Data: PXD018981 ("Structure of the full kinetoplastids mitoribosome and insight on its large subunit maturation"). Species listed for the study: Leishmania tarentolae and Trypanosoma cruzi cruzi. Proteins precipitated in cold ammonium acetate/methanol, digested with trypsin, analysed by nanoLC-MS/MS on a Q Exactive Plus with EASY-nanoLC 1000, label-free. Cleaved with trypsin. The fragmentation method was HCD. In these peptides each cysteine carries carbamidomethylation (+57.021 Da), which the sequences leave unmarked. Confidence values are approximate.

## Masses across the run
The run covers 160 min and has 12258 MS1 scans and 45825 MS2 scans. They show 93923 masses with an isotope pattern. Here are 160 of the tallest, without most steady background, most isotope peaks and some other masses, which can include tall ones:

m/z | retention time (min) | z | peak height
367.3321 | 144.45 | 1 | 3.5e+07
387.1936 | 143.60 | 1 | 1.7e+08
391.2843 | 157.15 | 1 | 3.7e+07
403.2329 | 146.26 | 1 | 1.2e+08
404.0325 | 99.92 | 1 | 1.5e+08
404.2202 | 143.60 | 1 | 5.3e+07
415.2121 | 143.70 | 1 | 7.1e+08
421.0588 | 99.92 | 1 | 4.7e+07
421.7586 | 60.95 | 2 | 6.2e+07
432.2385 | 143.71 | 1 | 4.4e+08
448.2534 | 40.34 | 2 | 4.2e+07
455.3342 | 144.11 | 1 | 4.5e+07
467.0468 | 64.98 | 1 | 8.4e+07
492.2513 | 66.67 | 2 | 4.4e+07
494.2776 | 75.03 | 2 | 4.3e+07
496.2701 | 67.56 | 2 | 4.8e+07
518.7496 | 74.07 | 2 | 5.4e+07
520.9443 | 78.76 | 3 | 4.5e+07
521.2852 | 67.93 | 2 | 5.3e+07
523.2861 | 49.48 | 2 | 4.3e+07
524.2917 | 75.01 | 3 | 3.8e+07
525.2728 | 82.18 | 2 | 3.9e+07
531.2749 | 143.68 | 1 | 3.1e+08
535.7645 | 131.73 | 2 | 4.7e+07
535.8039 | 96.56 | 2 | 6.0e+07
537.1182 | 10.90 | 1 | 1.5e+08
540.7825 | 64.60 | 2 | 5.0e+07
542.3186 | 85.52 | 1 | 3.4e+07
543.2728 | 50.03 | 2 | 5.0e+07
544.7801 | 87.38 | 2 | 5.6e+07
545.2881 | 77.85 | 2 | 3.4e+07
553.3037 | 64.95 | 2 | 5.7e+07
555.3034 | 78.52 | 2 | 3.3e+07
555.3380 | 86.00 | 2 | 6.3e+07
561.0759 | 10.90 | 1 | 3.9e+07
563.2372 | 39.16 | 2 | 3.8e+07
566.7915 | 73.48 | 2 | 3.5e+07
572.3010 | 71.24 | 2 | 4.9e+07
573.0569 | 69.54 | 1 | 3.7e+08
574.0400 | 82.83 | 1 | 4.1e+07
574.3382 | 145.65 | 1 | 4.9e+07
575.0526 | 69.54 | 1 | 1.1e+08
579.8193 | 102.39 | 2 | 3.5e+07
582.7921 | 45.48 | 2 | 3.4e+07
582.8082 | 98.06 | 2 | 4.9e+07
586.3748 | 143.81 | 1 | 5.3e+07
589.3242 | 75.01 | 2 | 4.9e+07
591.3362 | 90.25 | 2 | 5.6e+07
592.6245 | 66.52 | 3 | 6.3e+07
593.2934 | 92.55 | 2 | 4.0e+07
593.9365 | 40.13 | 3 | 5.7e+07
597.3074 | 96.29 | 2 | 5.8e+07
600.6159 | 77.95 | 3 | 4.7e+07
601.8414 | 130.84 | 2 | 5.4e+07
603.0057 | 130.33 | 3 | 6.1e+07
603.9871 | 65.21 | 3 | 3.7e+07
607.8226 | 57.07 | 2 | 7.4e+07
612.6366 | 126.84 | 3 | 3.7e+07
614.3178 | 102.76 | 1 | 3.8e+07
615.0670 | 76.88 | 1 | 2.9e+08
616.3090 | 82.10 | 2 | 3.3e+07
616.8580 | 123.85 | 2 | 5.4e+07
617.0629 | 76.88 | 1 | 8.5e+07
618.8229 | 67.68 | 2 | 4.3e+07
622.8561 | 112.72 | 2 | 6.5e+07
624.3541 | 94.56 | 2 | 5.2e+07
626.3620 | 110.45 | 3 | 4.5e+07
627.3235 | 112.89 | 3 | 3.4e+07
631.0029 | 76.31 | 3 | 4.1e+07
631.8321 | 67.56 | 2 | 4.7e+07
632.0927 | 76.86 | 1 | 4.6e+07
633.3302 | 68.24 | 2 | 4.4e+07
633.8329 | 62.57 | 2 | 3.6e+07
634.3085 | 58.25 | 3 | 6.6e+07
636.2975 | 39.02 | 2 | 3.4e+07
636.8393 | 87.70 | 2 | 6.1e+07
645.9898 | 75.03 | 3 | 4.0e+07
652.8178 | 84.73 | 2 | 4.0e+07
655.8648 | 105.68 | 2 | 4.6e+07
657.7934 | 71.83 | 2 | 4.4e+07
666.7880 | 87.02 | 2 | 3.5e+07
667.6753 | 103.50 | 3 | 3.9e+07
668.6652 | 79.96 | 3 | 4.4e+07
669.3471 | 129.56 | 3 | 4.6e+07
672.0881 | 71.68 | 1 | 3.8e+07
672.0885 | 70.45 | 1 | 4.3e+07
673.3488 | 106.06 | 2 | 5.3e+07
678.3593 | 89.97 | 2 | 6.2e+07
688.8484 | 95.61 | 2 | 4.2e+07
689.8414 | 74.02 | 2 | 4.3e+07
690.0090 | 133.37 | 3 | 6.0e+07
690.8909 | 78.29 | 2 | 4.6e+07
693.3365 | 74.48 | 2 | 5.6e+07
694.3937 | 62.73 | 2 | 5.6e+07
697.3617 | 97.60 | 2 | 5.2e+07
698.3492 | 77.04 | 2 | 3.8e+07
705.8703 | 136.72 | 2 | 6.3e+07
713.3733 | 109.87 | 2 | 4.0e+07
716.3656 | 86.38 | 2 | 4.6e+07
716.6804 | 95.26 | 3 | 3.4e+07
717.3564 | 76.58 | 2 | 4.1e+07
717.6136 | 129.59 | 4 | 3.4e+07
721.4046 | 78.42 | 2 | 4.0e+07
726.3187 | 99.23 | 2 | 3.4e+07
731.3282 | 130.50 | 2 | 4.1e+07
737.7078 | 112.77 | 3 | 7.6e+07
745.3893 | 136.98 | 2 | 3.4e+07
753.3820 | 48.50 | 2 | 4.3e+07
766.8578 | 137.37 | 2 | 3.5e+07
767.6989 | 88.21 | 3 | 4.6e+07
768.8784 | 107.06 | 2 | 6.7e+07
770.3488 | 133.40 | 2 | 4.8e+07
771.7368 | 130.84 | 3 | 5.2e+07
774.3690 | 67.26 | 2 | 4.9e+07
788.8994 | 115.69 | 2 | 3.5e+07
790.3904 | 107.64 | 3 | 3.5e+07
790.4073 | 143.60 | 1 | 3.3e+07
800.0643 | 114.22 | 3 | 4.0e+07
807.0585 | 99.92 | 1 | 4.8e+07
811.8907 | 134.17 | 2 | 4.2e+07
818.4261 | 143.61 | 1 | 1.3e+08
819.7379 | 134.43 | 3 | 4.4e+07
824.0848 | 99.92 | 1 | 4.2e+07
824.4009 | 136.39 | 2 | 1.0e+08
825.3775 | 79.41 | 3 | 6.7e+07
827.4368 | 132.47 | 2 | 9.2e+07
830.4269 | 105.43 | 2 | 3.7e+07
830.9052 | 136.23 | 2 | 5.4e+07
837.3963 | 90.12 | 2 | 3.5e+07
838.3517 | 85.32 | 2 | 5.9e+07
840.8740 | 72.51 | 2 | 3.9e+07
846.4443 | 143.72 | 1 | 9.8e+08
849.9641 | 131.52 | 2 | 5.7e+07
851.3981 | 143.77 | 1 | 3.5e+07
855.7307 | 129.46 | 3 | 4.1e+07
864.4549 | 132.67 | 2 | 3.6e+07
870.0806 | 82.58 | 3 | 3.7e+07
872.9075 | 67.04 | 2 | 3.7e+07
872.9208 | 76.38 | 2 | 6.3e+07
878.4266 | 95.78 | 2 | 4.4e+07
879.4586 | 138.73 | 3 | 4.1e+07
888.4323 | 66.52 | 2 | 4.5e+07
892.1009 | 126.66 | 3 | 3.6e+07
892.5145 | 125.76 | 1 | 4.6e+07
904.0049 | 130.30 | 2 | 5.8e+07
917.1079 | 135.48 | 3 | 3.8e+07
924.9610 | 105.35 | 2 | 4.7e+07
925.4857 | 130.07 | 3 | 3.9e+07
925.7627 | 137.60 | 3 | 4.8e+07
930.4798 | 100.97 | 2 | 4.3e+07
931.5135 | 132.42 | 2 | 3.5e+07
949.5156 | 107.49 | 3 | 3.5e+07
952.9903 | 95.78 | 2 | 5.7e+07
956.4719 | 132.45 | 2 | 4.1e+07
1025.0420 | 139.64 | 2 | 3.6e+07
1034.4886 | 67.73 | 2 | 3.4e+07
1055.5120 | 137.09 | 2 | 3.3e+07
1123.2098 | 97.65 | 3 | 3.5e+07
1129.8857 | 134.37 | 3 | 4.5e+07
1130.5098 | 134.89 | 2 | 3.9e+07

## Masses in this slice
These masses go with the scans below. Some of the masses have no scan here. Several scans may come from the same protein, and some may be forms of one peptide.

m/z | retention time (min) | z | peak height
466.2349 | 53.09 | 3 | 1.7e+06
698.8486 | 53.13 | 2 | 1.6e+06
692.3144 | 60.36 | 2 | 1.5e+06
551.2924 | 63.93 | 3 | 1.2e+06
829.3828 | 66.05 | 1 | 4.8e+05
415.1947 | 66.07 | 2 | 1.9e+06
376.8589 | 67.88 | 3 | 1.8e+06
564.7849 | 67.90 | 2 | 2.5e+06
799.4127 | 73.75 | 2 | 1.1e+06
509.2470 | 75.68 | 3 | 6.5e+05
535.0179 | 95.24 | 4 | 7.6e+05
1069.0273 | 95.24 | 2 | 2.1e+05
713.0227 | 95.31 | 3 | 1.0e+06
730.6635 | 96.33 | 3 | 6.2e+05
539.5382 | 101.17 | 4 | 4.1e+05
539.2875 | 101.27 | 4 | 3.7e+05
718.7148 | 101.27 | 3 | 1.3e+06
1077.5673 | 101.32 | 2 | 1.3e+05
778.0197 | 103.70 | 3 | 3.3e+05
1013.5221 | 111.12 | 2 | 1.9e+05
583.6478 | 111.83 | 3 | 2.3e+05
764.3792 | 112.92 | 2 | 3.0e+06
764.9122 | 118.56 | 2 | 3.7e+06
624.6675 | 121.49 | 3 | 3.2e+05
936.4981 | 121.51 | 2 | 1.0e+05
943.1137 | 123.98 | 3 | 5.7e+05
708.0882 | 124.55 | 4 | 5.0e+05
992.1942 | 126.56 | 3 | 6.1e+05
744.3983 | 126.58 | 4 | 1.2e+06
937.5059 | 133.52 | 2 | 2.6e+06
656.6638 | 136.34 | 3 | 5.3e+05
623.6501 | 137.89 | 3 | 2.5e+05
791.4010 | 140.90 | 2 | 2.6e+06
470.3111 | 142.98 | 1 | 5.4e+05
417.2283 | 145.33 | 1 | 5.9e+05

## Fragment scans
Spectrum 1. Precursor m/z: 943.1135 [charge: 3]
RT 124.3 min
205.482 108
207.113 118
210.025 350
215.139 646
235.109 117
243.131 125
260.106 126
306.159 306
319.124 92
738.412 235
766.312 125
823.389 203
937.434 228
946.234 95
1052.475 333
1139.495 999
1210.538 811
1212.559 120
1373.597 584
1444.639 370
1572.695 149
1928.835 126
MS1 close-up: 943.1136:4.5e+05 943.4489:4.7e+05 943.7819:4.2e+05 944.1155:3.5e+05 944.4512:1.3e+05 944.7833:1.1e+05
Peptide candidates:
* ELPRELKEEMQAYASDNSSTLEMR 90%
Protein: Uncharacterized protein (LtaPh_3654300, A0A640KW84)
Peak identities: 306.159 [y2], 823.389 [y7], 937.434 [y8], 1052.475 [y9], 1139.495 [y10], 1210.538 [y11], 1373.597 [y12], 1444.639 [y13], 1572.695 [y14], 243.131 [b2], 738.412 [b6], 215.139 [a2], 207.113 [int AY-CO], 235.109 [int AY], 260.106 [int MQ]

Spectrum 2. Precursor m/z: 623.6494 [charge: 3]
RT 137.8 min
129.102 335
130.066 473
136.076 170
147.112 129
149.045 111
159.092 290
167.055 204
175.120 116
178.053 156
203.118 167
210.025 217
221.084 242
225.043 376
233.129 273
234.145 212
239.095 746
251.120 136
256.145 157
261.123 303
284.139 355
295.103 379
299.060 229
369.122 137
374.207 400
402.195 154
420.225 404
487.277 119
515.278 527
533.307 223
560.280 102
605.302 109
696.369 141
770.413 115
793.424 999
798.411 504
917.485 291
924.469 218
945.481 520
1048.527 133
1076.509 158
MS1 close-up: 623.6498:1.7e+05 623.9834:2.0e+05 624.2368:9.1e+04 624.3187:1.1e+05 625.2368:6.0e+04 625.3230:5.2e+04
Peptide candidates:
* MRNIPWFMPYLWSK 99%
Protein: Uncharacterized protein (LtaPh_3654300, A0A640KW84)
Peak identities: 147.112 [y1], 234.145 [y2], 420.225 [y3], 533.307 [y4], 696.369 [y5], 793.424 [y6], 924.469 [y7], 402.195 [b3], 515.278 [b4], 798.411 [b6], 945.481 [b7], 1076.509 [b8], 129.102 [y1-H2O], 770.413 [a6], 917.485 [a7], 1048.527 [a8], 233.129 [int PY-CO], 256.145 [int PW-CO], 261.123 [int PY], 284.139 [int PW], 374.207 [int PYL], 136.076 [Imm-Y], 159.092 [Imm-W]

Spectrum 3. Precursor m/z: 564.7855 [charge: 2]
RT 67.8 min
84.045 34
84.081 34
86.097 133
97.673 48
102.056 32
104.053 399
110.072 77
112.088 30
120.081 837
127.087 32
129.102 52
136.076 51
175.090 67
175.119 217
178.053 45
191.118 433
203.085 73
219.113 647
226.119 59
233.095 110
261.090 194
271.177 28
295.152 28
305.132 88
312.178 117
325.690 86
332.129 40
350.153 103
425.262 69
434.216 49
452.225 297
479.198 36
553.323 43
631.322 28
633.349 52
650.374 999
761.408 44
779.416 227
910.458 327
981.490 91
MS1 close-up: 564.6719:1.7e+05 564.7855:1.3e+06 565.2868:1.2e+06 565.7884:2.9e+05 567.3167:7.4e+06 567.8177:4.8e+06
Peptide candidates:
* FAMEPQLHR 99%
Protein: Uncharacterized protein (LtaPh_3654300, A0A640KW84)
Peak identities: 175.119 [y1], 312.178 [y2], 425.262 [y3], 553.323 [y4], 650.374 [y5], 325.690 [y5^2], 779.416 [y6], 910.458 [y7], 981.490 [y8], 219.113 [b2], 350.153 [b3], 479.198 [b4], 295.152 [y2-NH3], 633.349 [y5-NH3], 761.408 [y6-H2O], 191.118 [a2], 175.090 [int AM-CO], 203.085 [int AM], 226.119 [int PQ], 233.095 [int ME-CO], 261.090 [int ME], 332.129 [int AME], 84.045 [Imm-E-H2O], 86.097 [Imm-L/I], 102.056 [Imm-E], 104.053 [Imm-M], 110.072 [Imm-H], 112.088 [Imm-R-NH3], 120.081 [Imm-F]

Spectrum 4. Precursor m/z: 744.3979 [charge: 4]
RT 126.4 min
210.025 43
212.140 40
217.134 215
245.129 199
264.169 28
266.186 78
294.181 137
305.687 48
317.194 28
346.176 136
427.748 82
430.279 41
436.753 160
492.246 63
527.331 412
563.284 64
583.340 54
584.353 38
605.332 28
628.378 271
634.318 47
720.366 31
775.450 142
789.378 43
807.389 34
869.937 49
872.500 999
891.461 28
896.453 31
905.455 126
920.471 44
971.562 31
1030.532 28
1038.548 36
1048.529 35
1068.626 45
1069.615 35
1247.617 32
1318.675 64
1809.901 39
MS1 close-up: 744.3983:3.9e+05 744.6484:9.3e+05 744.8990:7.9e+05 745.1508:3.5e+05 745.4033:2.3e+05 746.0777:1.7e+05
Peptide candidates:
* EALKYDSLQQAAKYEAPPVPFTPLAAR 99%
Protein: Uncharacterized protein (LtaPh_3654300, A0A640KW84)
Peak identities: 317.194 [y3], 430.279 [y4], 527.331 [y5], 264.169 [y5^2], 628.378 [y6], 775.450 [y7], 872.500 [y8], 436.753 [y8^2], 971.562 [y9], 1068.626 [y10], 583.340 [y11^2], 605.332 [b5], 720.366 [b6], 807.389 [b7], 920.471 [b8], 1048.529 [b9], 1247.617 [b11], 1318.675 [b12], 869.937 [b15^2], 1809.901 [b16], 905.455 [b16^2], 305.687 [y6-H2O^2], 427.748 [y8-H2O^2], 789.378 [b7-H2O], 1030.532 [b9-H2O], 896.453 [b16-H2O^2], 217.134 [int PF-CO], 245.129 [int PF], 294.181 [int PPV], 346.176 [int PFT], 492.246 [int AKYE]

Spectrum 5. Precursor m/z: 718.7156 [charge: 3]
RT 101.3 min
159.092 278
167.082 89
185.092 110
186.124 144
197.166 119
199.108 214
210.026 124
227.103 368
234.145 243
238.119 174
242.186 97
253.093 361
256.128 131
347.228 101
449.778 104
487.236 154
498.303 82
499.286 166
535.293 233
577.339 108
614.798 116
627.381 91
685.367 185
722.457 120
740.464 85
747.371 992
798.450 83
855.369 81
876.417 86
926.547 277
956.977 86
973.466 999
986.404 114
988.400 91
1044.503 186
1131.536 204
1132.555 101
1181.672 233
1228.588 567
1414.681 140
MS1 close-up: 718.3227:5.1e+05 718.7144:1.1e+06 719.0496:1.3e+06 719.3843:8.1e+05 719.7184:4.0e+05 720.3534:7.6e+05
Peptide candidates:
* KLAEGKLWPSAPEPDGMLSK 99%
Protein: Uncharacterized protein (LtaPh_3654300, A0A640KW84)
Peak identities: 234.145 [y2], 347.228 [y3], 535.293 [y5], 747.371 [y7], 876.417 [y8], 973.466 [y9], 487.236 [y9^2], 1044.503 [y10], 1131.536 [y11], 1228.588 [y12], 614.798 [y12^2], 1414.681 [y13], 956.977 [y18^2], 242.186 [b2], 499.286 [b5], 627.381 [b6], 740.464 [b7], 926.547 [b8], 1181.672 [b11], 722.457 [b7-H2O], 167.082 [int PS-H2O], 185.092 [int PS], 186.124 [int GK], 199.108 [int PE-CO], 227.103 [int PE], 238.119 [int PSA-H2O], 256.128 [int PSA], 159.092 [Imm-W]

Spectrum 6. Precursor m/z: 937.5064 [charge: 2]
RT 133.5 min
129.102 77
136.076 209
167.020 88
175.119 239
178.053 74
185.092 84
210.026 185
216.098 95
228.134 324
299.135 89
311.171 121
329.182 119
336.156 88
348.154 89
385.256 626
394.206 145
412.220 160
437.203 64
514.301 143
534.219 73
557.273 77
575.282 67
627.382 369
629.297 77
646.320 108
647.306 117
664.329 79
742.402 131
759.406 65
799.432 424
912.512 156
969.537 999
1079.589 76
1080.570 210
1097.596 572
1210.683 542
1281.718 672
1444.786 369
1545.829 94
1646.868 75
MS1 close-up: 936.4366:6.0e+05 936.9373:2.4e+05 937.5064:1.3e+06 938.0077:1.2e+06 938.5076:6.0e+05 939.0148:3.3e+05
Peptide candidates:
* LNTTYALQGLGDLEPLR 99%
Protein: Uncharacterized protein (LtaPh_3654300, A0A640KW84)
Peak identities: 175.119 [y1], 385.256 [y3], 514.301 [y4], 627.382 [y5], 799.432 [y7], 912.512 [y8], 969.537 [y9], 1097.596 [y10], 1210.683 [y11], 1281.718 [y12], 1444.786 [y13], 1545.829 [y14], 1646.868 [y15], 228.134 [b2], 329.182 [b3], 664.329 [b6], 1079.589 [y10-H2O], 1080.570 [y10-NH3], 311.171 [b3-H2O], 412.220 [b4-H2O], 575.282 [b5-H2O], 646.320 [b6-H2O], 647.306 [b6-NH3], 759.406 [b7-H2O], 216.098 [int NT], 336.156 [int TYA], 437.203 [int TTYA], 136.076 [Imm-Y]

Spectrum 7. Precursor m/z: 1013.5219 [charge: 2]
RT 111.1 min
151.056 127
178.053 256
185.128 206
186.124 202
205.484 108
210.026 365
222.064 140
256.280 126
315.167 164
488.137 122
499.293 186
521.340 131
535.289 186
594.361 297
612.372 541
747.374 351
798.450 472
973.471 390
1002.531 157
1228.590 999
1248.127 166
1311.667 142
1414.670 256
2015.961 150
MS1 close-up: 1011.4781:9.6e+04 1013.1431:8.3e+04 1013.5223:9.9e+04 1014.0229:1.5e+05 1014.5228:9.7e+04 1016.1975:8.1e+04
Relative to scan 5, this peptide measures about 128.10 Da lighter. Recurring here: scan 5's y5, y7, y9, y12 and y13. Moved by the same mass: scan 5's b6 to 499.293 (b5 here), b7 to 612.372 (b6 here), b8 to 798.450 (b7 here).
Peptide candidates:
* LAEGKLWPSAPEPDGMLSK 90%
Protein: Uncharacterized protein (LtaPh_3654300, A0A640KW84)
Peak identities: 535.289 [y5], 747.374 [y7], 973.471 [y9], 1228.590 [y12], 1414.670 [y13], 185.128 [b2], 499.293 [b5], 612.372 [b6], 798.450 [b7], 594.361 [b6-H2O], 186.124 [int GK], 315.167 [int EGK]

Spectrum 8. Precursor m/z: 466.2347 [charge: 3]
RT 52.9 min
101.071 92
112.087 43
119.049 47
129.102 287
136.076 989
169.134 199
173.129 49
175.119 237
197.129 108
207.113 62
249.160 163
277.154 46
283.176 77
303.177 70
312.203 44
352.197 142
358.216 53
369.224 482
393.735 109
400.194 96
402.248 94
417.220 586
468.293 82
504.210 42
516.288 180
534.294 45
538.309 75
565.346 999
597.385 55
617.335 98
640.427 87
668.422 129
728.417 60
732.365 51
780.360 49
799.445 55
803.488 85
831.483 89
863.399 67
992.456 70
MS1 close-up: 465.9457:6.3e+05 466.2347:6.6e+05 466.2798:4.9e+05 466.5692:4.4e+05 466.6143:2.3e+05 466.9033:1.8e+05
Peptide candidates:
* YLKEMDTVNQR 99%
Protein: Uncharacterized protein (LtaPh_3654300, A0A640KW84)
Peak identities: 175.119 [y1], 303.177 [y2], 417.220 [y3], 516.288 [y4], 617.335 [y5], 732.365 [y6], 863.399 [y7], 992.456 [y8], 277.154 [b2], 534.294 [b4], 780.360 [b6], 400.194 [y3-NH3], 249.160 [a2], 504.210 [int KEMD], 101.071 [Imm-Q], 112.087 [Imm-R-NH3], 136.076 [Imm-Y]

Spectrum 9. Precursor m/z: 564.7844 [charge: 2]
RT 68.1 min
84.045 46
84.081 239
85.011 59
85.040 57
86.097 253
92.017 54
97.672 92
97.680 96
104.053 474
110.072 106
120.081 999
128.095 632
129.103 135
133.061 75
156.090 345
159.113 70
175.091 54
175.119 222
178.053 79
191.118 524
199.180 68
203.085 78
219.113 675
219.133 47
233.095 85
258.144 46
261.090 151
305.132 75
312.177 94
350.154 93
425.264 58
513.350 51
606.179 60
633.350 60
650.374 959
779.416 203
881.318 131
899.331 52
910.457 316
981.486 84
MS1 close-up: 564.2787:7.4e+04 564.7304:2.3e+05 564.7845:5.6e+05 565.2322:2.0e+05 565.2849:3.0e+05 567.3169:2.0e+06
The same precursor as scan 3 and at about the same time. The peaks in common include that scan's b3, y1, y2, y3, y5, y6, y7 and y8.
Peptide candidates:
* FAMEPQLHR 99%
Protein: Uncharacterized protein (LtaPh_3654300, A0A640KW84)
Peak identities: 175.119 [y1], 312.177 [y2], 425.264 [y3], 650.374 [y5], 779.416 [y6], 910.457 [y7], 981.486 [y8], 219.113 [b2], 350.154 [b3], 633.350 [y5-NH3], 191.118 [a2], 175.091 [int AM-CO], 203.085 [int AM], 233.095 [int ME-CO], 261.090 [int ME], 84.045 [Imm-E-H2O], 86.097 [Imm-L/I], 104.053 [Imm-M], 110.072 [Imm-H], 120.081 [Imm-F]

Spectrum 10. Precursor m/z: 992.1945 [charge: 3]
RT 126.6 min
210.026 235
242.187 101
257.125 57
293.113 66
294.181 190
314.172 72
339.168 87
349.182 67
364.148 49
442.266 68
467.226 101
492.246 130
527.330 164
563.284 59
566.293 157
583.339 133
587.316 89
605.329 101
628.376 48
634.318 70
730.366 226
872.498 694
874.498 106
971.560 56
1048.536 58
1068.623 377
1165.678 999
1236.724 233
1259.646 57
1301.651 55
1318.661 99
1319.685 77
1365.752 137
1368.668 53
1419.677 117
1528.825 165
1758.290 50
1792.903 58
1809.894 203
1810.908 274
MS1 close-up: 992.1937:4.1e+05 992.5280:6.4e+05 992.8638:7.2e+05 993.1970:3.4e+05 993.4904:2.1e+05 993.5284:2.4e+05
The same neutral mass as scan 4, in a different charge state and at about the same time. Shared peaks include scan 4's b12, b16, y5, y6, y8, y9, y10 and y11^2.
Peptide candidates:
* EALKYDSLQQAAKYEAPPVPFTPLAAR 99%
Protein: Uncharacterized protein (LtaPh_3654300, A0A640KW84)
Peak identities: 527.330 [y5], 628.376 [y6], 872.498 [y8], 971.560 [y9], 1068.623 [y10], 1165.678 [y11], 583.339 [y11^2], 1236.724 [y12], 1365.752 [y13], 1528.825 [y14], 314.172 [b3], 442.266 [b4], 605.329 [b5], 1048.536 [b9], 1318.661 [b12], 1809.894 [b16], 587.316 [b5-H2O], 1301.651 [b12-NH3], 1792.903 [b16-NH3], 242.187 [int LK], 257.125 [int QQ], 293.113 [int YE], 294.181 [int PPV], 364.148 [int YEA], 492.246 [int AKYE], 1810.908 [b16 isotope]

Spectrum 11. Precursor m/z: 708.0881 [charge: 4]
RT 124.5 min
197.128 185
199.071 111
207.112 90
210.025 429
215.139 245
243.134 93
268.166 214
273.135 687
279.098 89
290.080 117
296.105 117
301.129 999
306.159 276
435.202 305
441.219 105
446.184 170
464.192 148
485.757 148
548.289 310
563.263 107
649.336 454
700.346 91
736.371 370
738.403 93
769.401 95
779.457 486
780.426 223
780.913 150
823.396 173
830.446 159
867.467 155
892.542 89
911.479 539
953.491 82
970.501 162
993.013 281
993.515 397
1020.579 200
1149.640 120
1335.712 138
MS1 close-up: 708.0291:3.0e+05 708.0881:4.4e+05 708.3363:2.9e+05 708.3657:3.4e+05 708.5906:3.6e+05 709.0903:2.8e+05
Peptide candidates:
* ELPRELKEEMQAYASDNSSTLEMR at M+2 90%
Protein: Uncharacterized protein (LtaPh_3654300, A0A640KW84)
Peak identities: 306.159 [y2], 435.202 [y3], 548.289 [y4], 649.336 [y5], 736.371 [y6], 823.396 [y7], 243.134 [b2], 738.403 [b6], 215.139 [a2]

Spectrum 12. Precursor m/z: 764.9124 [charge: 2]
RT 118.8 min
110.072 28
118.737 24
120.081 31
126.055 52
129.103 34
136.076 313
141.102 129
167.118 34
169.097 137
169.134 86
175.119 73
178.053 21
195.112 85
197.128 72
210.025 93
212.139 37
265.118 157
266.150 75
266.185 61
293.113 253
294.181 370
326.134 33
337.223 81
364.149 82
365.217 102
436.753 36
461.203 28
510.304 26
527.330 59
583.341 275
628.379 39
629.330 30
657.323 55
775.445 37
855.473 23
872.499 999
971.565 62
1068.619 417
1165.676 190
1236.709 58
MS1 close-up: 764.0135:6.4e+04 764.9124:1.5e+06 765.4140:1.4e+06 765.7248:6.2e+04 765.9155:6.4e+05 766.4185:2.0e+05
Compared with scan 10, this peptide measures about 1445.75 Da lighter. Shared peaks include scan 10's y5, y6, y8, y9, y10, y11, y11^2 and y12. Moved by the same mass: scan 10's b16 to 364.149 (b3 here).
Peptide candidates:
* YEAPPVPFTPLAAR 99%
Protein: Uncharacterized protein (LtaPh_3654300, A0A640KW84)
Peak identities: 175.119 [y1], 527.330 [y5], 628.379 [y6], 775.445 [y7], 872.499 [y8], 436.753 [y8^2], 971.565 [y9], 1068.619 [y10], 1165.676 [y11], 583.341 [y11^2], 1236.709 [y12], 293.113 [b2], 364.149 [b3], 461.203 [b4], 657.323 [b6], 510.304 [y5-NH3], 855.473 [y8-NH3], 265.118 [a2], 629.330 [a6], 141.102 [int AP-CO], 167.118 [int PP-CO], 169.097 [int AP], 169.134 [int PV-CO], 195.112 [int PP], 197.128 [int PV], 266.150 [int APP], 294.181 [int PPV], 365.217 [int APPV], 120.081 [Imm-F], 136.076 [Imm-Y]

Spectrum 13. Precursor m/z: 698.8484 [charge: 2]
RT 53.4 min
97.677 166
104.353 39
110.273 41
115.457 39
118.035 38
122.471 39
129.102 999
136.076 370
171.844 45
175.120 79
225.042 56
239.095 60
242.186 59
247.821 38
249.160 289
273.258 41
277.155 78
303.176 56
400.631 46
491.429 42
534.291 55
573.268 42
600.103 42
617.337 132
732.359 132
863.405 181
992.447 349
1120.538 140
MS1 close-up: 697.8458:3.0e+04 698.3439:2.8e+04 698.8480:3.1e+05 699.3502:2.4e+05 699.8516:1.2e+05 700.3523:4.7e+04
The same neutral mass as scan 8, in a different charge state. Shared peaks include that scan's b2, b4, y1, y2, y5, y6, y7 and y8.
Peptide candidates:
* YLKEMDTVNQR 99%
Protein: Uncharacterized protein (LtaPh_3654300, A0A640KW84)
Peak identities: 175.120 [y1], 303.176 [y2], 617.337 [y5], 732.359 [y6], 863.405 [y7], 992.447 [y8], 1120.538 [y9], 277.155 [b2], 534.291 [b4], 249.160 [a2], 242.186 [int LK], 136.076 [Imm-Y]

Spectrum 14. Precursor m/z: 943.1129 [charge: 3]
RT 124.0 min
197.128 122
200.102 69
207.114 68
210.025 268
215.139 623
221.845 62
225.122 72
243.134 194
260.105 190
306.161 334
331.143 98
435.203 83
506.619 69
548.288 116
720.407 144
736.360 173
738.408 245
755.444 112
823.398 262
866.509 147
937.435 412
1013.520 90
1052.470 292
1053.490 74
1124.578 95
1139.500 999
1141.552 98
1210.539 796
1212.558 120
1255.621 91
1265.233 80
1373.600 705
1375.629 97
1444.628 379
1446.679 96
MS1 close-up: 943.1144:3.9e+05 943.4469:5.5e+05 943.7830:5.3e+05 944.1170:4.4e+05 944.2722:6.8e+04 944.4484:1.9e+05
The same precursor as scan 1 and at about the same time. Shared peaks include scan 1's y2, y7, y8, y9, y10, y11, y12 and y13.
Peptide candidates:
* ELPRELKEEMQAYASDNSSTLEMR 99%
Protein: Uncharacterized protein (LtaPh_3654300, A0A640KW84)
Peak identities: 306.161 [y2], 435.203 [y3], 548.288 [y4], 736.360 [y6], 823.398 [y7], 937.435 [y8], 1052.470 [y9], 1139.500 [y10], 1210.539 [y11], 1373.600 [y12], 1444.628 [y13], 243.134 [b2], 738.408 [b6], 866.509 [b7], 1124.578 [b9], 1255.621 [b10], 225.122 [b2-H2O], 720.407 [b6-H2O], 215.139 [a2], 200.102 [int QA], 260.105 [int MQ], 331.143 [int MQA]

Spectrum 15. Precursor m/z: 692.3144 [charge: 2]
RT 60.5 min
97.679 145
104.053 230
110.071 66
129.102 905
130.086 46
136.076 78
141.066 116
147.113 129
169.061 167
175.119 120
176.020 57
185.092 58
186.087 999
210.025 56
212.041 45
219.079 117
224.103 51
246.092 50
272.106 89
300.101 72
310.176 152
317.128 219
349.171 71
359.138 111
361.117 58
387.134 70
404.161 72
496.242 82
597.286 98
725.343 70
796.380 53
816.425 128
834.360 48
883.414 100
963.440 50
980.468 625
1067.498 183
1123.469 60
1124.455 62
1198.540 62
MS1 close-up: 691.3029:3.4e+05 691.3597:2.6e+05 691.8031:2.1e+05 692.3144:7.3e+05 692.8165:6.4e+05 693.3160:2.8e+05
Peptide candidates:
* ANMSPSAQTFSDK 99%
Protein: Uncharacterized protein (LtaPh_3654300, A0A640KW84)
Peak identities: 147.113 [y1], 349.171 [y3], 496.242 [y4], 597.286 [y5], 725.343 [y6], 796.380 [y7], 883.414 [y8], 980.468 [y9], 1067.498 [y10], 1198.540 [y11], 186.087 [b2], 317.128 [b3], 404.161 [b4], 129.102 [y1-H2O], 130.086 [y1-NH3], 963.440 [y9-NH3], 169.061 [b2-NH3], 300.101 [b3-NH3], 387.134 [b4-NH3], 185.092 [int SP], 219.079 [int MS], 246.092 [int NM], 104.053 [Imm-M]

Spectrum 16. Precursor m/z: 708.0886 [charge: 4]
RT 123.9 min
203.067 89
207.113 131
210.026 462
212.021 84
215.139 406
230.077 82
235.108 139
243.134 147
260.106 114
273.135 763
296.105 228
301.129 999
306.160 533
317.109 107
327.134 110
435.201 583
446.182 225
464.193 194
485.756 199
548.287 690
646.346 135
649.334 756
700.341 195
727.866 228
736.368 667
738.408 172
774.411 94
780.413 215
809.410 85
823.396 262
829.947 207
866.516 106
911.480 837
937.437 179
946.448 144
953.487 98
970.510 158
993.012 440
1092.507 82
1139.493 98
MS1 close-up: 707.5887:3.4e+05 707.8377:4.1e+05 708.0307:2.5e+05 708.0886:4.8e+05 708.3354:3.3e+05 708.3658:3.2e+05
Peptide candidates:
* ELPRELKEEMQAYASDNSSTLEMR at M+2 99%
Protein: Uncharacterized protein (LtaPh_3654300, A0A640KW84)
Peak identities: 306.160 [y2], 435.201 [y3], 548.287 [y4], 649.334 [y5], 736.368 [y6], 823.396 [y7], 937.437 [y8], 1139.493 [y10], 243.134 [b2], 738.408 [b6], 866.516 [b7], 727.866 [b12^2], 809.410 [b13^2], 215.139 [a2], 203.067 [int SD], 207.113 [int AY-CO], 230.077 [int DN], 235.108 [int AY], 260.106 [int MQ], 317.109 [int SDN]

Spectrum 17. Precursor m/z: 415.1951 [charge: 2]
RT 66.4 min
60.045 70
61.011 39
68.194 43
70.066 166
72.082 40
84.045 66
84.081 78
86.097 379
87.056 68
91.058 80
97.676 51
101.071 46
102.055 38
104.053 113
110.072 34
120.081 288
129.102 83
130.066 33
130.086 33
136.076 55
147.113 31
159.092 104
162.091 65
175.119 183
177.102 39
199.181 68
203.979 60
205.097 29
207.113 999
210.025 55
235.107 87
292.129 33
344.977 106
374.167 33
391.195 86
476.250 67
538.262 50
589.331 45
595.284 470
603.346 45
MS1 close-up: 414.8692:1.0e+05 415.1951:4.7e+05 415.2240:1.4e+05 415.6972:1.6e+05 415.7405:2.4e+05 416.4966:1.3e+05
Peptide candidates:
* SFGFSER 99%
Protein: Uncharacterized protein (LtaPh_3654300, A0A640KW84)
Peak identities: 175.119 [y1], 391.195 [y3], 538.262 [y4], 595.284 [y5], 235.107 [b2], 292.129 [b3], 374.167 [y3-NH3], 60.045 [a1], 207.113 [a2], 177.102 [int FG-CO], 205.097 [int FG], 84.045 [Imm-E-H2O], 102.055 [Imm-E], 120.081 [Imm-F]

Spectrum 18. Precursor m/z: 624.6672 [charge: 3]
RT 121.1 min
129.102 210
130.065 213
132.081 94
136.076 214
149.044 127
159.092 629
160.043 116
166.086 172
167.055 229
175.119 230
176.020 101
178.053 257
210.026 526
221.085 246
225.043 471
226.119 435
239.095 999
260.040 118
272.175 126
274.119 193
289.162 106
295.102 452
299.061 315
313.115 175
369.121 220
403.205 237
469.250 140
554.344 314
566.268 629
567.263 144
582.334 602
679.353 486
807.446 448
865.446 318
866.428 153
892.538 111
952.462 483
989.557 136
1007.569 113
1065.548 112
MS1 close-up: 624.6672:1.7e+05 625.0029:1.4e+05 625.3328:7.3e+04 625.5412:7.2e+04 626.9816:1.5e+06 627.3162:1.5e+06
Peptide candidates:
* TRPNIPQISWIYNGGR 99%
Protein: Uncharacterized protein (LtaPh_3654300, A0A640KW84)
Peak identities: 175.119 [y1], 289.162 [y3], 403.205 [y4], 566.268 [y5], 679.353 [y6], 952.462 [y8], 1065.548 [y9], 469.250 [b4], 582.334 [b5], 807.446 [b7], 1007.569 [b9], 989.557 [b9-H2O], 554.344 [a5], 226.119 [int PQ], 274.119 [int SW], 136.076 [Imm-Y], 159.092 [Imm-W]

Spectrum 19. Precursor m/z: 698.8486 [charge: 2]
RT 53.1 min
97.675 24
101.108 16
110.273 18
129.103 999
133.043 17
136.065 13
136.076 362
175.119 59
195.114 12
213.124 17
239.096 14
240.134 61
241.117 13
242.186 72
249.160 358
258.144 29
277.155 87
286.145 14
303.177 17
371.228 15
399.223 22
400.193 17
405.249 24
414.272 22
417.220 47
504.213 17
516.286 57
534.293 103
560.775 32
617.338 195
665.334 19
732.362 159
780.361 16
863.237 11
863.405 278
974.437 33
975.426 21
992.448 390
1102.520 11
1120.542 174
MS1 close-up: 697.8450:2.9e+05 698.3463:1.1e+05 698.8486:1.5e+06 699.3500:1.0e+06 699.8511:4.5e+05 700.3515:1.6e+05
The same neutral mass as scan 8, in a different charge state and at about the same time. Shared peaks include that scan's y1, y2, y3, y4, y5, y6, y7 and y8.
Peptide candidates:
* YLKEMDTVNQR 99%
Protein: Uncharacterized protein (LtaPh_3654300, A0A640KW84)
Peak identities: 175.119 [y1], 303.177 [y2], 417.220 [y3], 516.286 [y4], 617.338 [y5], 732.362 [y6], 863.405 [y7], 992.448 [y8], 1120.542 [y9], 560.775 [y9^2], 277.155 [b2], 405.249 [b3], 534.293 [b4], 665.334 [b5], 780.361 [b6], 400.193 [y3-NH3], 974.437 [y8-H2O], 975.426 [y8-NH3], 249.160 [a2], 240.134 [int KE-H2O], 242.186 [int LK], 258.144 [int KE], 371.228 [int LKE], 504.213 [int KEMD], 101.108 [Imm-K], 136.076 [Imm-Y]

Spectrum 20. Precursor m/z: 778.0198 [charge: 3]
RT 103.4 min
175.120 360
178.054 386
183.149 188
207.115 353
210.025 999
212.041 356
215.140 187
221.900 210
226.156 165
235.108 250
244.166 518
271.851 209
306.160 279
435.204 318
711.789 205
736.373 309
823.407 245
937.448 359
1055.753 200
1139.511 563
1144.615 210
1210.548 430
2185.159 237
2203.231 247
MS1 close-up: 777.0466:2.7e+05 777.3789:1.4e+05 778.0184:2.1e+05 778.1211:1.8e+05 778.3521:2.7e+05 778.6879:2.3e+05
Against scan 14, this peptide measures about 495.28 Da lighter. Recurring here: that scan's y2, y3, y6, y7, y8, y10 and y11.
Peptide candidates:
* ELKEEMQAYASDNSSTLEMR 90%
Protein: Uncharacterized protein (LtaPh_3654300, A0A640KW84)
Peak identities: 175.120 [y1], 306.160 [y2], 435.204 [y3], 736.373 [y6], 823.407 [y7], 937.448 [y8], 1139.511 [y10], 1210.548 [y11], 215.140 [a2]

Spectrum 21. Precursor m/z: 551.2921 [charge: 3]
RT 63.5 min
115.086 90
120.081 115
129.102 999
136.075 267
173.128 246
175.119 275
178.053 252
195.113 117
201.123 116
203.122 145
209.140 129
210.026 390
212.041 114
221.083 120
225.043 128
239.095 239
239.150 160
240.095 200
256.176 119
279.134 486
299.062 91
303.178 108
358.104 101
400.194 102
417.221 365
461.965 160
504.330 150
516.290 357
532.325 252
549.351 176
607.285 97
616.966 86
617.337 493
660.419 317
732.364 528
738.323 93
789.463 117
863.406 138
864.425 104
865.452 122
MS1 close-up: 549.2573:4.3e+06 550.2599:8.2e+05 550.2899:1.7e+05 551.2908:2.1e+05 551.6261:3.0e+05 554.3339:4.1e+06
Against scan 19, the neutral mass is about 255.17 Da heavier. Recurring here: scan 19's y1, y2, y3, y4, y5, y6 and y7. Shifted by that mass: scan 19's b2 to 532.325 (b4 here), b3 to 660.419 (b5 here), b4 to 789.463 (b6 here).
Peptide candidates:
* VRYLKEMDTVNQR 99%
Protein: Uncharacterized protein (LtaPh_3654300, A0A640KW84)
Peak identities: 175.119 [y1], 303.178 [y2], 417.221 [y3], 516.290 [y4], 617.337 [y5], 732.364 [y6], 863.406 [y7], 256.176 [b2], 532.325 [b4], 660.419 [b5], 789.463 [b6], 400.194 [y3-NH3], 239.150 [b2-NH3], 120.081 [b2-NH3^2], 504.330 [a4], 173.128 [int TV-CO], 201.123 [int TV], 136.075 [Imm-Y]

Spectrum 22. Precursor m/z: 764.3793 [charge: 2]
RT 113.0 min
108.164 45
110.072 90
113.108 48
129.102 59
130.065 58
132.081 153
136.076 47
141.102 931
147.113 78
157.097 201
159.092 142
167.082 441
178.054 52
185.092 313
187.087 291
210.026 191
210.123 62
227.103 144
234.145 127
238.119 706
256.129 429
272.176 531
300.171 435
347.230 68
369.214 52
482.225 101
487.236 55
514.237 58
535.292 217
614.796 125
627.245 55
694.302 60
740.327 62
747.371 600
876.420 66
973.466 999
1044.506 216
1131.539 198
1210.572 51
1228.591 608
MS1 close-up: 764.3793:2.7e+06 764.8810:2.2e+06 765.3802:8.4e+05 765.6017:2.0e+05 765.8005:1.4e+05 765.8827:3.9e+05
Against scan 7, this peptide measures about 498.29 Da lighter. Shared peaks include scan 7's y5, y7, y9 and y12. Shifted by that mass: that scan's b7 to 300.171 (b2 here).
Peptide candidates:
* LWPSAPEPDGMLSK 99%
Protein: Uncharacterized protein (LtaPh_3654300, A0A640KW84)
Peak identities: 147.113 [y1], 234.145 [y2], 347.230 [y3], 535.292 [y5], 747.371 [y7], 876.420 [y8], 973.466 [y9], 487.236 [y9^2], 1044.506 [y10], 1131.539 [y11], 1228.591 [y12], 614.796 [y12^2], 300.171 [b2], 129.102 [y1-H2O], 514.237 [y10-NH3^2], 1210.572 [y12-H2O], 272.176 [a2], 157.097 [int PS-CO], 167.082 [int PS-H2O], 185.092 [int PS], 227.103 [int PE], 238.119 [int PSA-H2O], 256.129 [int PSA], 482.225 [int PSAPE], 627.245 [int PEPDGM], 159.092 [Imm-W]

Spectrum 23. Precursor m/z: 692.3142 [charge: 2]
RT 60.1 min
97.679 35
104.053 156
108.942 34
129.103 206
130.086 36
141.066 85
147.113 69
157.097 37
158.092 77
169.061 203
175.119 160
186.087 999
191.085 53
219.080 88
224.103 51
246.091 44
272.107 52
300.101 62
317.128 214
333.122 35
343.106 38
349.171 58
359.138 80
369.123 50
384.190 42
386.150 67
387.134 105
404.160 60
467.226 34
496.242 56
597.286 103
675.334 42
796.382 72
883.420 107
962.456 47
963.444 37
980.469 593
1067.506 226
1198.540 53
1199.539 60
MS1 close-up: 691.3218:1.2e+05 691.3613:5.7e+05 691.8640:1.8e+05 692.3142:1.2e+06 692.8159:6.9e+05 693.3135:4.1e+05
Same precursor as scan 15 and at about the same time. The peaks in common include scan 15's y3, y4, y5, y7, y8, y9, y10 and y11.
Peptide candidates:
* ANMSPSAQTFSDK 99%
Protein: Uncharacterized protein (LtaPh_3654300, A0A640KW84)
Peak identities: 147.113 [y1], 349.171 [y3], 496.242 [y4], 597.286 [y5], 796.382 [y7], 883.420 [y8], 980.469 [y9], 1067.506 [y10], 1198.540 [y11], 186.087 [b2], 317.128 [b3], 404.160 [b4], 129.103 [y1-H2O], 130.086 [y1-NH3], 962.456 [y9-H2O], 963.444 [y9-NH3], 169.061 [b2-NH3], 300.101 [b3-NH3], 386.150 [b4-H2O], 387.134 [b4-NH3], 158.092 [a2], 191.085 [int MS-CO], 219.080 [int MS], 246.091 [int NM], 333.122 [int NMS], 384.190 [int PSAQ], 104.053 [Imm-M], 1199.539 [y11 isotope]

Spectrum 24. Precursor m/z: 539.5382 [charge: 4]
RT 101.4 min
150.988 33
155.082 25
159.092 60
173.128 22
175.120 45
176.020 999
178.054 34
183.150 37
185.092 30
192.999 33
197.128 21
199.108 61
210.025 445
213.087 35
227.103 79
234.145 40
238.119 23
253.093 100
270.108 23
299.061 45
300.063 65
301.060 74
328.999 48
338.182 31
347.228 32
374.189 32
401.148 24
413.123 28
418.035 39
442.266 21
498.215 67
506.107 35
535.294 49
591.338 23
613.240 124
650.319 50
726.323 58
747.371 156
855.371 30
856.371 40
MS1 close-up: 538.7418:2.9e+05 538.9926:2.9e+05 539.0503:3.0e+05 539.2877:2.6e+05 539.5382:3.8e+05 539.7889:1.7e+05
Peptide candidates:
* KLAEGKLWPSAPEPDGMLSK at M+1 90%
Protein: Uncharacterized protein (LtaPh_3654300, A0A640KW84)
Peak identities: 234.145 [y2], 347.228 [y3], 535.294 [y5], 650.319 [y6], 747.371 [y7], 374.189 [y7^2], 442.266 [b4], 591.338 [b11^2], 159.092 [Imm-W]

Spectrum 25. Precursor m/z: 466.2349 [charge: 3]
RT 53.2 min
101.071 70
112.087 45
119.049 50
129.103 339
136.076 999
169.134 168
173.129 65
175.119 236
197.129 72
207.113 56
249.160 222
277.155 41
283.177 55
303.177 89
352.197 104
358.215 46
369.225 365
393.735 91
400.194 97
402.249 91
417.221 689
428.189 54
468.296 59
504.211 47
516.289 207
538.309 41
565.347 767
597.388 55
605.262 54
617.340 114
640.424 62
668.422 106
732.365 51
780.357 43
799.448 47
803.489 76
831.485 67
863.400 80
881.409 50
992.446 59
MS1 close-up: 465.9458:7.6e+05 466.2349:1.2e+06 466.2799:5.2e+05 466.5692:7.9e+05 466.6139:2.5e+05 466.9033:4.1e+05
Same neutral mass as scan 19, in a different charge state and at about the same time. The peaks in common include scan 19's y1, y2, y3, y4, y5, y6, y7 and y8.
Peptide candidates:
* YLKEMDTVNQR 99%
Protein: Uncharacterized protein (LtaPh_3654300, A0A640KW84)
Peak identities: 175.119 [y1], 303.177 [y2], 417.221 [y3], 516.289 [y4], 617.340 [y5], 732.365 [y6], 863.400 [y7], 992.446 [y8], 277.155 [b2], 780.357 [b6], 881.409 [b7], 400.194 [y3-NH3], 249.160 [a2], 504.211 [int KEMD], 101.071 [Imm-Q], 112.087 [Imm-R-NH3], 136.076 [Imm-Y]

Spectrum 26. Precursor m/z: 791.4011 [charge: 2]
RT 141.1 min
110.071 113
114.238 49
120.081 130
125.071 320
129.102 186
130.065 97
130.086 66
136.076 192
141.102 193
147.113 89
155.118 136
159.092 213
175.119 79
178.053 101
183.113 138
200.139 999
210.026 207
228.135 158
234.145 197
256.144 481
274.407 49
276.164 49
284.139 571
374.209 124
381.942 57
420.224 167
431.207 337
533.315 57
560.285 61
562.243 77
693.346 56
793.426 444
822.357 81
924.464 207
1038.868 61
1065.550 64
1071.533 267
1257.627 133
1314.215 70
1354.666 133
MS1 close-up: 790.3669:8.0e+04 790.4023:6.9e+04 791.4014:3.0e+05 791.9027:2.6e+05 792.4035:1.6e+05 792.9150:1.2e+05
Relative to scan 2, this peptide measures about 287.14 Da lighter. The peaks in common include that scan's y1, y2, y3, y6 and y7. Shifted by that mass: scan 2's b4 to 228.135 (b2 here).
Peptide candidates:
* NIPWFMPYLWSK 99%
Protein: Uncharacterized protein (LtaPh_3654300, A0A640KW84)
Peak identities: 147.113 [y1], 234.145 [y2], 420.224 [y3], 793.426 [y6], 924.464 [y7], 1071.533 [y8], 1354.666 [y10], 228.135 [b2], 129.102 [y1-H2O], 130.086 [y1-NH3], 200.139 [a2], 256.144 [int PW-CO], 284.139 [int PW], 374.209 [int PYL], 431.207 [int PWF], 560.285 [int PYLW], 120.081 [Imm-F], 136.076 [Imm-Y], 159.092 [Imm-W]

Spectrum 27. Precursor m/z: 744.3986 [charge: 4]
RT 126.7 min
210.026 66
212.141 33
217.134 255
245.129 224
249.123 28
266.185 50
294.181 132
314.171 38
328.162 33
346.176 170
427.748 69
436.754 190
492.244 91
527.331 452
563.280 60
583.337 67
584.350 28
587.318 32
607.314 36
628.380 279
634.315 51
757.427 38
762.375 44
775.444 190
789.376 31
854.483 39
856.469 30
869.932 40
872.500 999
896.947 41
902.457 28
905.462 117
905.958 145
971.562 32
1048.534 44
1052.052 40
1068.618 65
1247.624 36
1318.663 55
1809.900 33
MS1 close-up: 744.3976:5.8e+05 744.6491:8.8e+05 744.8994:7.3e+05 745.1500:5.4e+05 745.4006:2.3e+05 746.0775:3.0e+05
Same precursor as scan 4 and at about the same time. Shared peaks include scan 4's y5, y6, y7, y8, y8^2, y9, y10 and y11^2.
Peptide candidates:
* EALKYDSLQQAAKYEAPPVPFTPLAAR 90%
Protein: Uncharacterized protein (LtaPh_3654300, A0A640KW84)
Peak identities: 527.331 [y5], 628.380 [y6], 775.444 [y7], 872.500 [y8], 436.754 [y8^2], 971.562 [y9], 1068.618 [y10], 583.337 [y11^2], 314.171 [b3], 1048.534 [b9], 1247.624 [b11], 1318.663 [b12], 869.932 [b15^2], 1809.900 [b16], 905.462 [b16^2], 1052.052 [b19^2], 757.427 [y7-H2O], 854.483 [y8-H2O], 427.748 [y8-H2O^2], 587.318 [b5-H2O], 789.376 [b7-H2O], 902.457 [b8-H2O], 896.947 [b16-NH3^2], 217.134 [int PF-CO], 245.129 [int PF], 249.123 [int FT], 294.181 [int PPV], 328.162 [int QQA], 346.176 [int PFT], 492.244 [int AKYE], 905.958 [b16^2 isotope]

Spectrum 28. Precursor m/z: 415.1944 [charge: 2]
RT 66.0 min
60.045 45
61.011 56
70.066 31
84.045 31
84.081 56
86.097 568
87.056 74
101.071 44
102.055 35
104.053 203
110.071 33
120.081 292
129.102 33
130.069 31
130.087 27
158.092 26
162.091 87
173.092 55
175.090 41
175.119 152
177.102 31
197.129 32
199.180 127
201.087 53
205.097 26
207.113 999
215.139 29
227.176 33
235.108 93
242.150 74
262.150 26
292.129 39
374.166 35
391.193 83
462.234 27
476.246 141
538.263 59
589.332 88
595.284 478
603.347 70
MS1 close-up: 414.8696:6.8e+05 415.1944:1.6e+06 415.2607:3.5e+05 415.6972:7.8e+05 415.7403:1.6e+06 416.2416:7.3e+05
The same precursor as scan 17 and at about the same time. The peaks in common include scan 17's b2, b3, y1, y3, y4 and y5.
Peptide candidates:
* SFGFSER 95%
Protein: Uncharacterized protein (LtaPh_3654300, A0A640KW84)
Peak identities: 175.119 [y1], 391.193 [y3], 538.263 [y4], 595.284 [y5], 235.108 [b2], 292.129 [b3], 158.092 [y1-NH3], 374.166 [y3-NH3], 60.045 [a1], 207.113 [a2], 177.102 [int FG-CO], 205.097 [int FG], 84.045 [Imm-E-H2O], 102.055 [Imm-E], 120.081 [Imm-F]

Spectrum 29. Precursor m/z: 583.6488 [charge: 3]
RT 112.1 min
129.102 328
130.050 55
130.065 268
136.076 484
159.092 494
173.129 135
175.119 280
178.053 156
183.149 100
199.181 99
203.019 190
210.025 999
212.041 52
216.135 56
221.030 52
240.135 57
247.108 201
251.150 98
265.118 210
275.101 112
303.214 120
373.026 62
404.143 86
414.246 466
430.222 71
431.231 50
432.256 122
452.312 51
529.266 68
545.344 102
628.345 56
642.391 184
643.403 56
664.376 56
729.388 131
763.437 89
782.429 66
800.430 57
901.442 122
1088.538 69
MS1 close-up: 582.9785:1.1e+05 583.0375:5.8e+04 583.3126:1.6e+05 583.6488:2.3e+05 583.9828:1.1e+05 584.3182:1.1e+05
Peptide candidates:
* SKSVYVVWATVDPAAR 99%
Protein: Uncharacterized protein (LtaPh_3654300, A0A640KW84)
Peak identities: 175.119 [y1], 414.246 [y4], 529.266 [y5], 628.345 [y6], 729.388 [y7], 800.430 [y8], 216.135 [b2], 664.376 [b6], 763.437 [b7], 782.429 [y8-H2O], 240.135 [int PAA], 136.076 [Imm-Y], 159.092 [Imm-W]

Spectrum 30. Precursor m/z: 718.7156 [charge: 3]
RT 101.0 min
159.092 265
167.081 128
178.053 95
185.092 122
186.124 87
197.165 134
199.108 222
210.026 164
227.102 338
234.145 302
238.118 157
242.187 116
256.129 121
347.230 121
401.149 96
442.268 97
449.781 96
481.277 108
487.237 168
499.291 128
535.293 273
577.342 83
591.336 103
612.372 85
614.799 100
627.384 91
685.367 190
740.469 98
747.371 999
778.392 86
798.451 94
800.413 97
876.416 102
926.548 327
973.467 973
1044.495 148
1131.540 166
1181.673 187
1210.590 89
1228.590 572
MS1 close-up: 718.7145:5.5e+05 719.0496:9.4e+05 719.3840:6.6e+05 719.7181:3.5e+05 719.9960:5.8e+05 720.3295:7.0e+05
The same precursor as scan 5 and at about the same time. Recurring here: that scan's y7, y8, y9, y9^2, y10, y11, y12 and y12^2.
Peptide candidates:
* KLAEGKLWPSAPEPDGMLSK 99%
Protein: Uncharacterized protein (LtaPh_3654300, A0A640KW84)
Peak identities: 234.145 [y2], 347.230 [y3], 535.293 [y5], 747.371 [y7], 876.416 [y8], 973.467 [y9], 487.237 [y9^2], 1044.495 [y10], 1131.540 [y11], 1228.590 [y12], 614.799 [y12^2], 242.187 [b2], 442.268 [b4], 499.291 [b5], 627.384 [b6], 740.469 [b7], 926.548 [b8], 1181.673 [b11], 591.336 [b11^2], 1210.590 [y12-H2O], 481.277 [b5-H2O], 167.081 [int PS-H2O], 185.092 [int PS], 186.124 [int GK], 199.108 [int PE-CO], 227.102 [int PE], 238.118 [int PSA-H2O], 256.129 [int PSA], 401.149 [int PDGM], 159.092 [Imm-W]

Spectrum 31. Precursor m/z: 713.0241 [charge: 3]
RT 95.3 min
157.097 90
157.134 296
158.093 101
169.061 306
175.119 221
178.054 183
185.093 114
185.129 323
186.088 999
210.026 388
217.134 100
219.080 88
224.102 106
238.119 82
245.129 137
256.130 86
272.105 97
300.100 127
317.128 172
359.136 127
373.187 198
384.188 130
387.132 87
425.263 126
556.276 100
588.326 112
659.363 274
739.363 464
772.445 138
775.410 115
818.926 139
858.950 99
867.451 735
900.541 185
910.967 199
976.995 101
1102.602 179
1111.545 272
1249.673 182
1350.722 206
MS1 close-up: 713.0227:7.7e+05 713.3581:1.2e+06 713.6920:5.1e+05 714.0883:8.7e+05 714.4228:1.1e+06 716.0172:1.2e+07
Relative to scan 15, this peptide measures about 753.44 Da heavier. Shared peaks include scan 15's b2 and b3. Shifted by that mass: scan 15's y1 to 900.541 (y7 here), y3 to 1102.602 (y9 here), y4 to 1249.673 (y10 here), y5 to 1350.722 (y11 here).
Peptide candidates:
* ANMSPSAQTFSDKIAYHLR 99%
Protein: Uncharacterized protein (LtaPh_3654300, A0A640KW84)
Peak identities: 175.119 [y1], 425.263 [y3], 588.326 [y4], 659.363 [y5], 772.445 [y6], 900.541 [y7], 1102.602 [y9], 1249.673 [y10], 1350.722 [y11], 775.410 [y13^2], 818.926 [y14^2], 867.451 [y15^2], 910.967 [y16^2], 186.088 [b2], 317.128 [b3], 169.061 [b2-NH3], 300.100 [b3-NH3], 387.132 [b4-NH3], 158.093 [a2], 157.097 [int SP-CO], 157.134 [int IA-CO], 185.093 [int SP], 185.129 [int IA], 219.080 [int MS], 238.119 [int PSA-H2O], 256.130 [int PSA], 384.188 [int PSAQ]

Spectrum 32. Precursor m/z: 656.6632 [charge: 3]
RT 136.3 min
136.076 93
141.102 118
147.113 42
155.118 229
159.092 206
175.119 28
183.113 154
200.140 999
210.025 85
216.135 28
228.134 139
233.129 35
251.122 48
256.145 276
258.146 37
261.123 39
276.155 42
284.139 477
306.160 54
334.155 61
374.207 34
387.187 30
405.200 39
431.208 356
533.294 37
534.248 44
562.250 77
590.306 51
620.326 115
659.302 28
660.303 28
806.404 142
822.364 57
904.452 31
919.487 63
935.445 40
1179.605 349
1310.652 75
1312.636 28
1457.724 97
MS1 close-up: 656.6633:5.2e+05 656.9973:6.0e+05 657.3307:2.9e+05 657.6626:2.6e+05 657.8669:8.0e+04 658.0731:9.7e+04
Compared with scan 26, the neutral mass is about 386.18 Da heavier. Shared peaks include scan 26's b2 and y1. Moved by the same mass: that scan's y2 to 620.326 (y5 here), y3 to 806.404 (y6 here), y6 to 1179.605 (y9 here), y7 to 1310.652 (y10 here), y8 to 1457.724 (y11 here).
Peptide candidates:
* NIPWFMPYLWSKEEK 99%
Protein: Uncharacterized protein (LtaPh_3654300, A0A640KW84)
Peak identities: 147.113 [y1], 276.155 [y2], 405.200 [y3], 533.294 [y4], 620.326 [y5], 806.404 [y6], 919.487 [y7], 1179.605 [y9], 590.306 [y9^2], 1310.652 [y10], 1457.724 [y11], 228.134 [b2], 258.146 [y2-H2O], 387.187 [y3-H2O], 200.140 [a2], 216.135 [int SK], 233.129 [int PY-CO], 256.145 [int PW-CO], 261.123 [int PY], 284.139 [int PW], 306.160 [int WF-CO], 334.155 [int WF], 374.207 [int PYL], 431.208 [int PWF], 562.250 [int PWFM], 659.302 [int PWFMP], 822.364 [int PWFMPY], 136.076 [Imm-Y], 159.092 [Imm-W]

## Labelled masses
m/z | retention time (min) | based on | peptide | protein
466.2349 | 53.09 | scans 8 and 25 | YLKEMDTVNQR | Uncharacterized protein (A0A640KW84)
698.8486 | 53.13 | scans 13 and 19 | YLKEMDTVNQR | Uncharacterized protein (A0A640KW84)
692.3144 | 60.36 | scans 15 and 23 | ANMSPSAQTFSDK | Uncharacterized protein (A0A640KW84)
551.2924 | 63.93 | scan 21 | VRYLKEMDTVNQR | Uncharacterized protein (A0A640KW84)
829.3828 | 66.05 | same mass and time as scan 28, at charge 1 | SFGFSER | Uncharacterized protein (A0A640KW84)
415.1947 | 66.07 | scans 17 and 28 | SFGFSER | Uncharacterized protein (A0A640KW84)
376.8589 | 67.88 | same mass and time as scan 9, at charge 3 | FAMEPQLHR | Uncharacterized protein (A0A640KW84)
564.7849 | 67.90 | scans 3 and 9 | FAMEPQLHR | Uncharacterized protein (A0A640KW84)
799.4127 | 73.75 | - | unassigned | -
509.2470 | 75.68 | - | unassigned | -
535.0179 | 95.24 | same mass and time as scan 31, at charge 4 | ANMSPSAQTFSDKIAYHLR | Uncharacterized protein (A0A640KW84)
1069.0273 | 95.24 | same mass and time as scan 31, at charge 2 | ANMSPSAQTFSDKIAYHLR | Uncharacterized protein (A0A640KW84)
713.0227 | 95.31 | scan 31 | ANMSPSAQTFSDKIAYHLR | Uncharacterized protein (A0A640KW84)
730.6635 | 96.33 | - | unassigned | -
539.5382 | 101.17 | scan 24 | KLAEGKLWPSAPEPDGMLSK at M+1 | Uncharacterized protein (A0A640KW84)
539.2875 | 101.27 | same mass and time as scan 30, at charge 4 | KLAEGKLWPSAPEPDGMLSK | Uncharacterized protein (A0A640KW84)
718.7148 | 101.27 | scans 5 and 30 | KLAEGKLWPSAPEPDGMLSK | Uncharacterized protein (A0A640KW84)
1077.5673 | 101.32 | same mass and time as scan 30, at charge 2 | KLAEGKLWPSAPEPDGMLSK | Uncharacterized protein (A0A640KW84)
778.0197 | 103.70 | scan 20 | ELKEEMQAYASDNSSTLEMR | Uncharacterized protein (A0A640KW84)
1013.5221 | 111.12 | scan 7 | LAEGKLWPSAPEPDGMLSK | Uncharacterized protein (A0A640KW84)
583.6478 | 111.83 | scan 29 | SKSVYVVWATVDPAAR | Uncharacterized protein (A0A640KW84)
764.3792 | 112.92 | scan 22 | LWPSAPEPDGMLSK | Uncharacterized protein (A0A640KW84)
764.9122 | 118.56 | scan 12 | YEAPPVPFTPLAAR | Uncharacterized protein (A0A640KW84)
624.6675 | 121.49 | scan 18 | TRPNIPQISWIYNGGR | Uncharacterized protein (A0A640KW84)
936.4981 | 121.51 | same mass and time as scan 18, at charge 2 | TRPNIPQISWIYNGGR | Uncharacterized protein (A0A640KW84)
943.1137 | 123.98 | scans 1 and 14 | ELPRELKEEMQAYASDNSSTLEMR | Uncharacterized protein (A0A640KW84)
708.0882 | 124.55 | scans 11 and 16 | ELPRELKEEMQAYASDNSSTLEMR at M+2 | Uncharacterized protein (A0A640KW84)
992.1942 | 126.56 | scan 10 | EALKYDSLQQAAKYEAPPVPFTPLAAR | Uncharacterized protein (A0A640KW84)
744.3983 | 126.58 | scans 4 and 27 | EALKYDSLQQAAKYEAPPVPFTPLAAR | Uncharacterized protein (A0A640KW84)
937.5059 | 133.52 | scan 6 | LNTTYALQGLGDLEPLR | Uncharacterized protein (A0A640KW84)
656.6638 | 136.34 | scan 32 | NIPWFMPYLWSKEEK | Uncharacterized protein (A0A640KW84)
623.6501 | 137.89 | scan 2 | MRNIPWFMPYLWSK | Uncharacterized protein (A0A640KW84)
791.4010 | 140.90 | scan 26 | NIPWFMPYLWSK | Uncharacterized protein (A0A640KW84)
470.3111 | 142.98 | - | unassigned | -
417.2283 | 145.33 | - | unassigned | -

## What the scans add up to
- Scans 1, 2, 3, 4, 5, 6, 7, 8, 9, 10, 11, 12, 13, 14, 15, 16, 17, 18, 19, 20, 21, 22, 23, 24, 25, 26, 27, 28, 29, 30, 31 and 32: 19 peptides of Uncharacterized protein (LtaPh_3654300, A0A640KW84). These scans cover residues 81-97, 101-154, 163-181, 211-235, 250-265 and 269-322 of its 371 residues.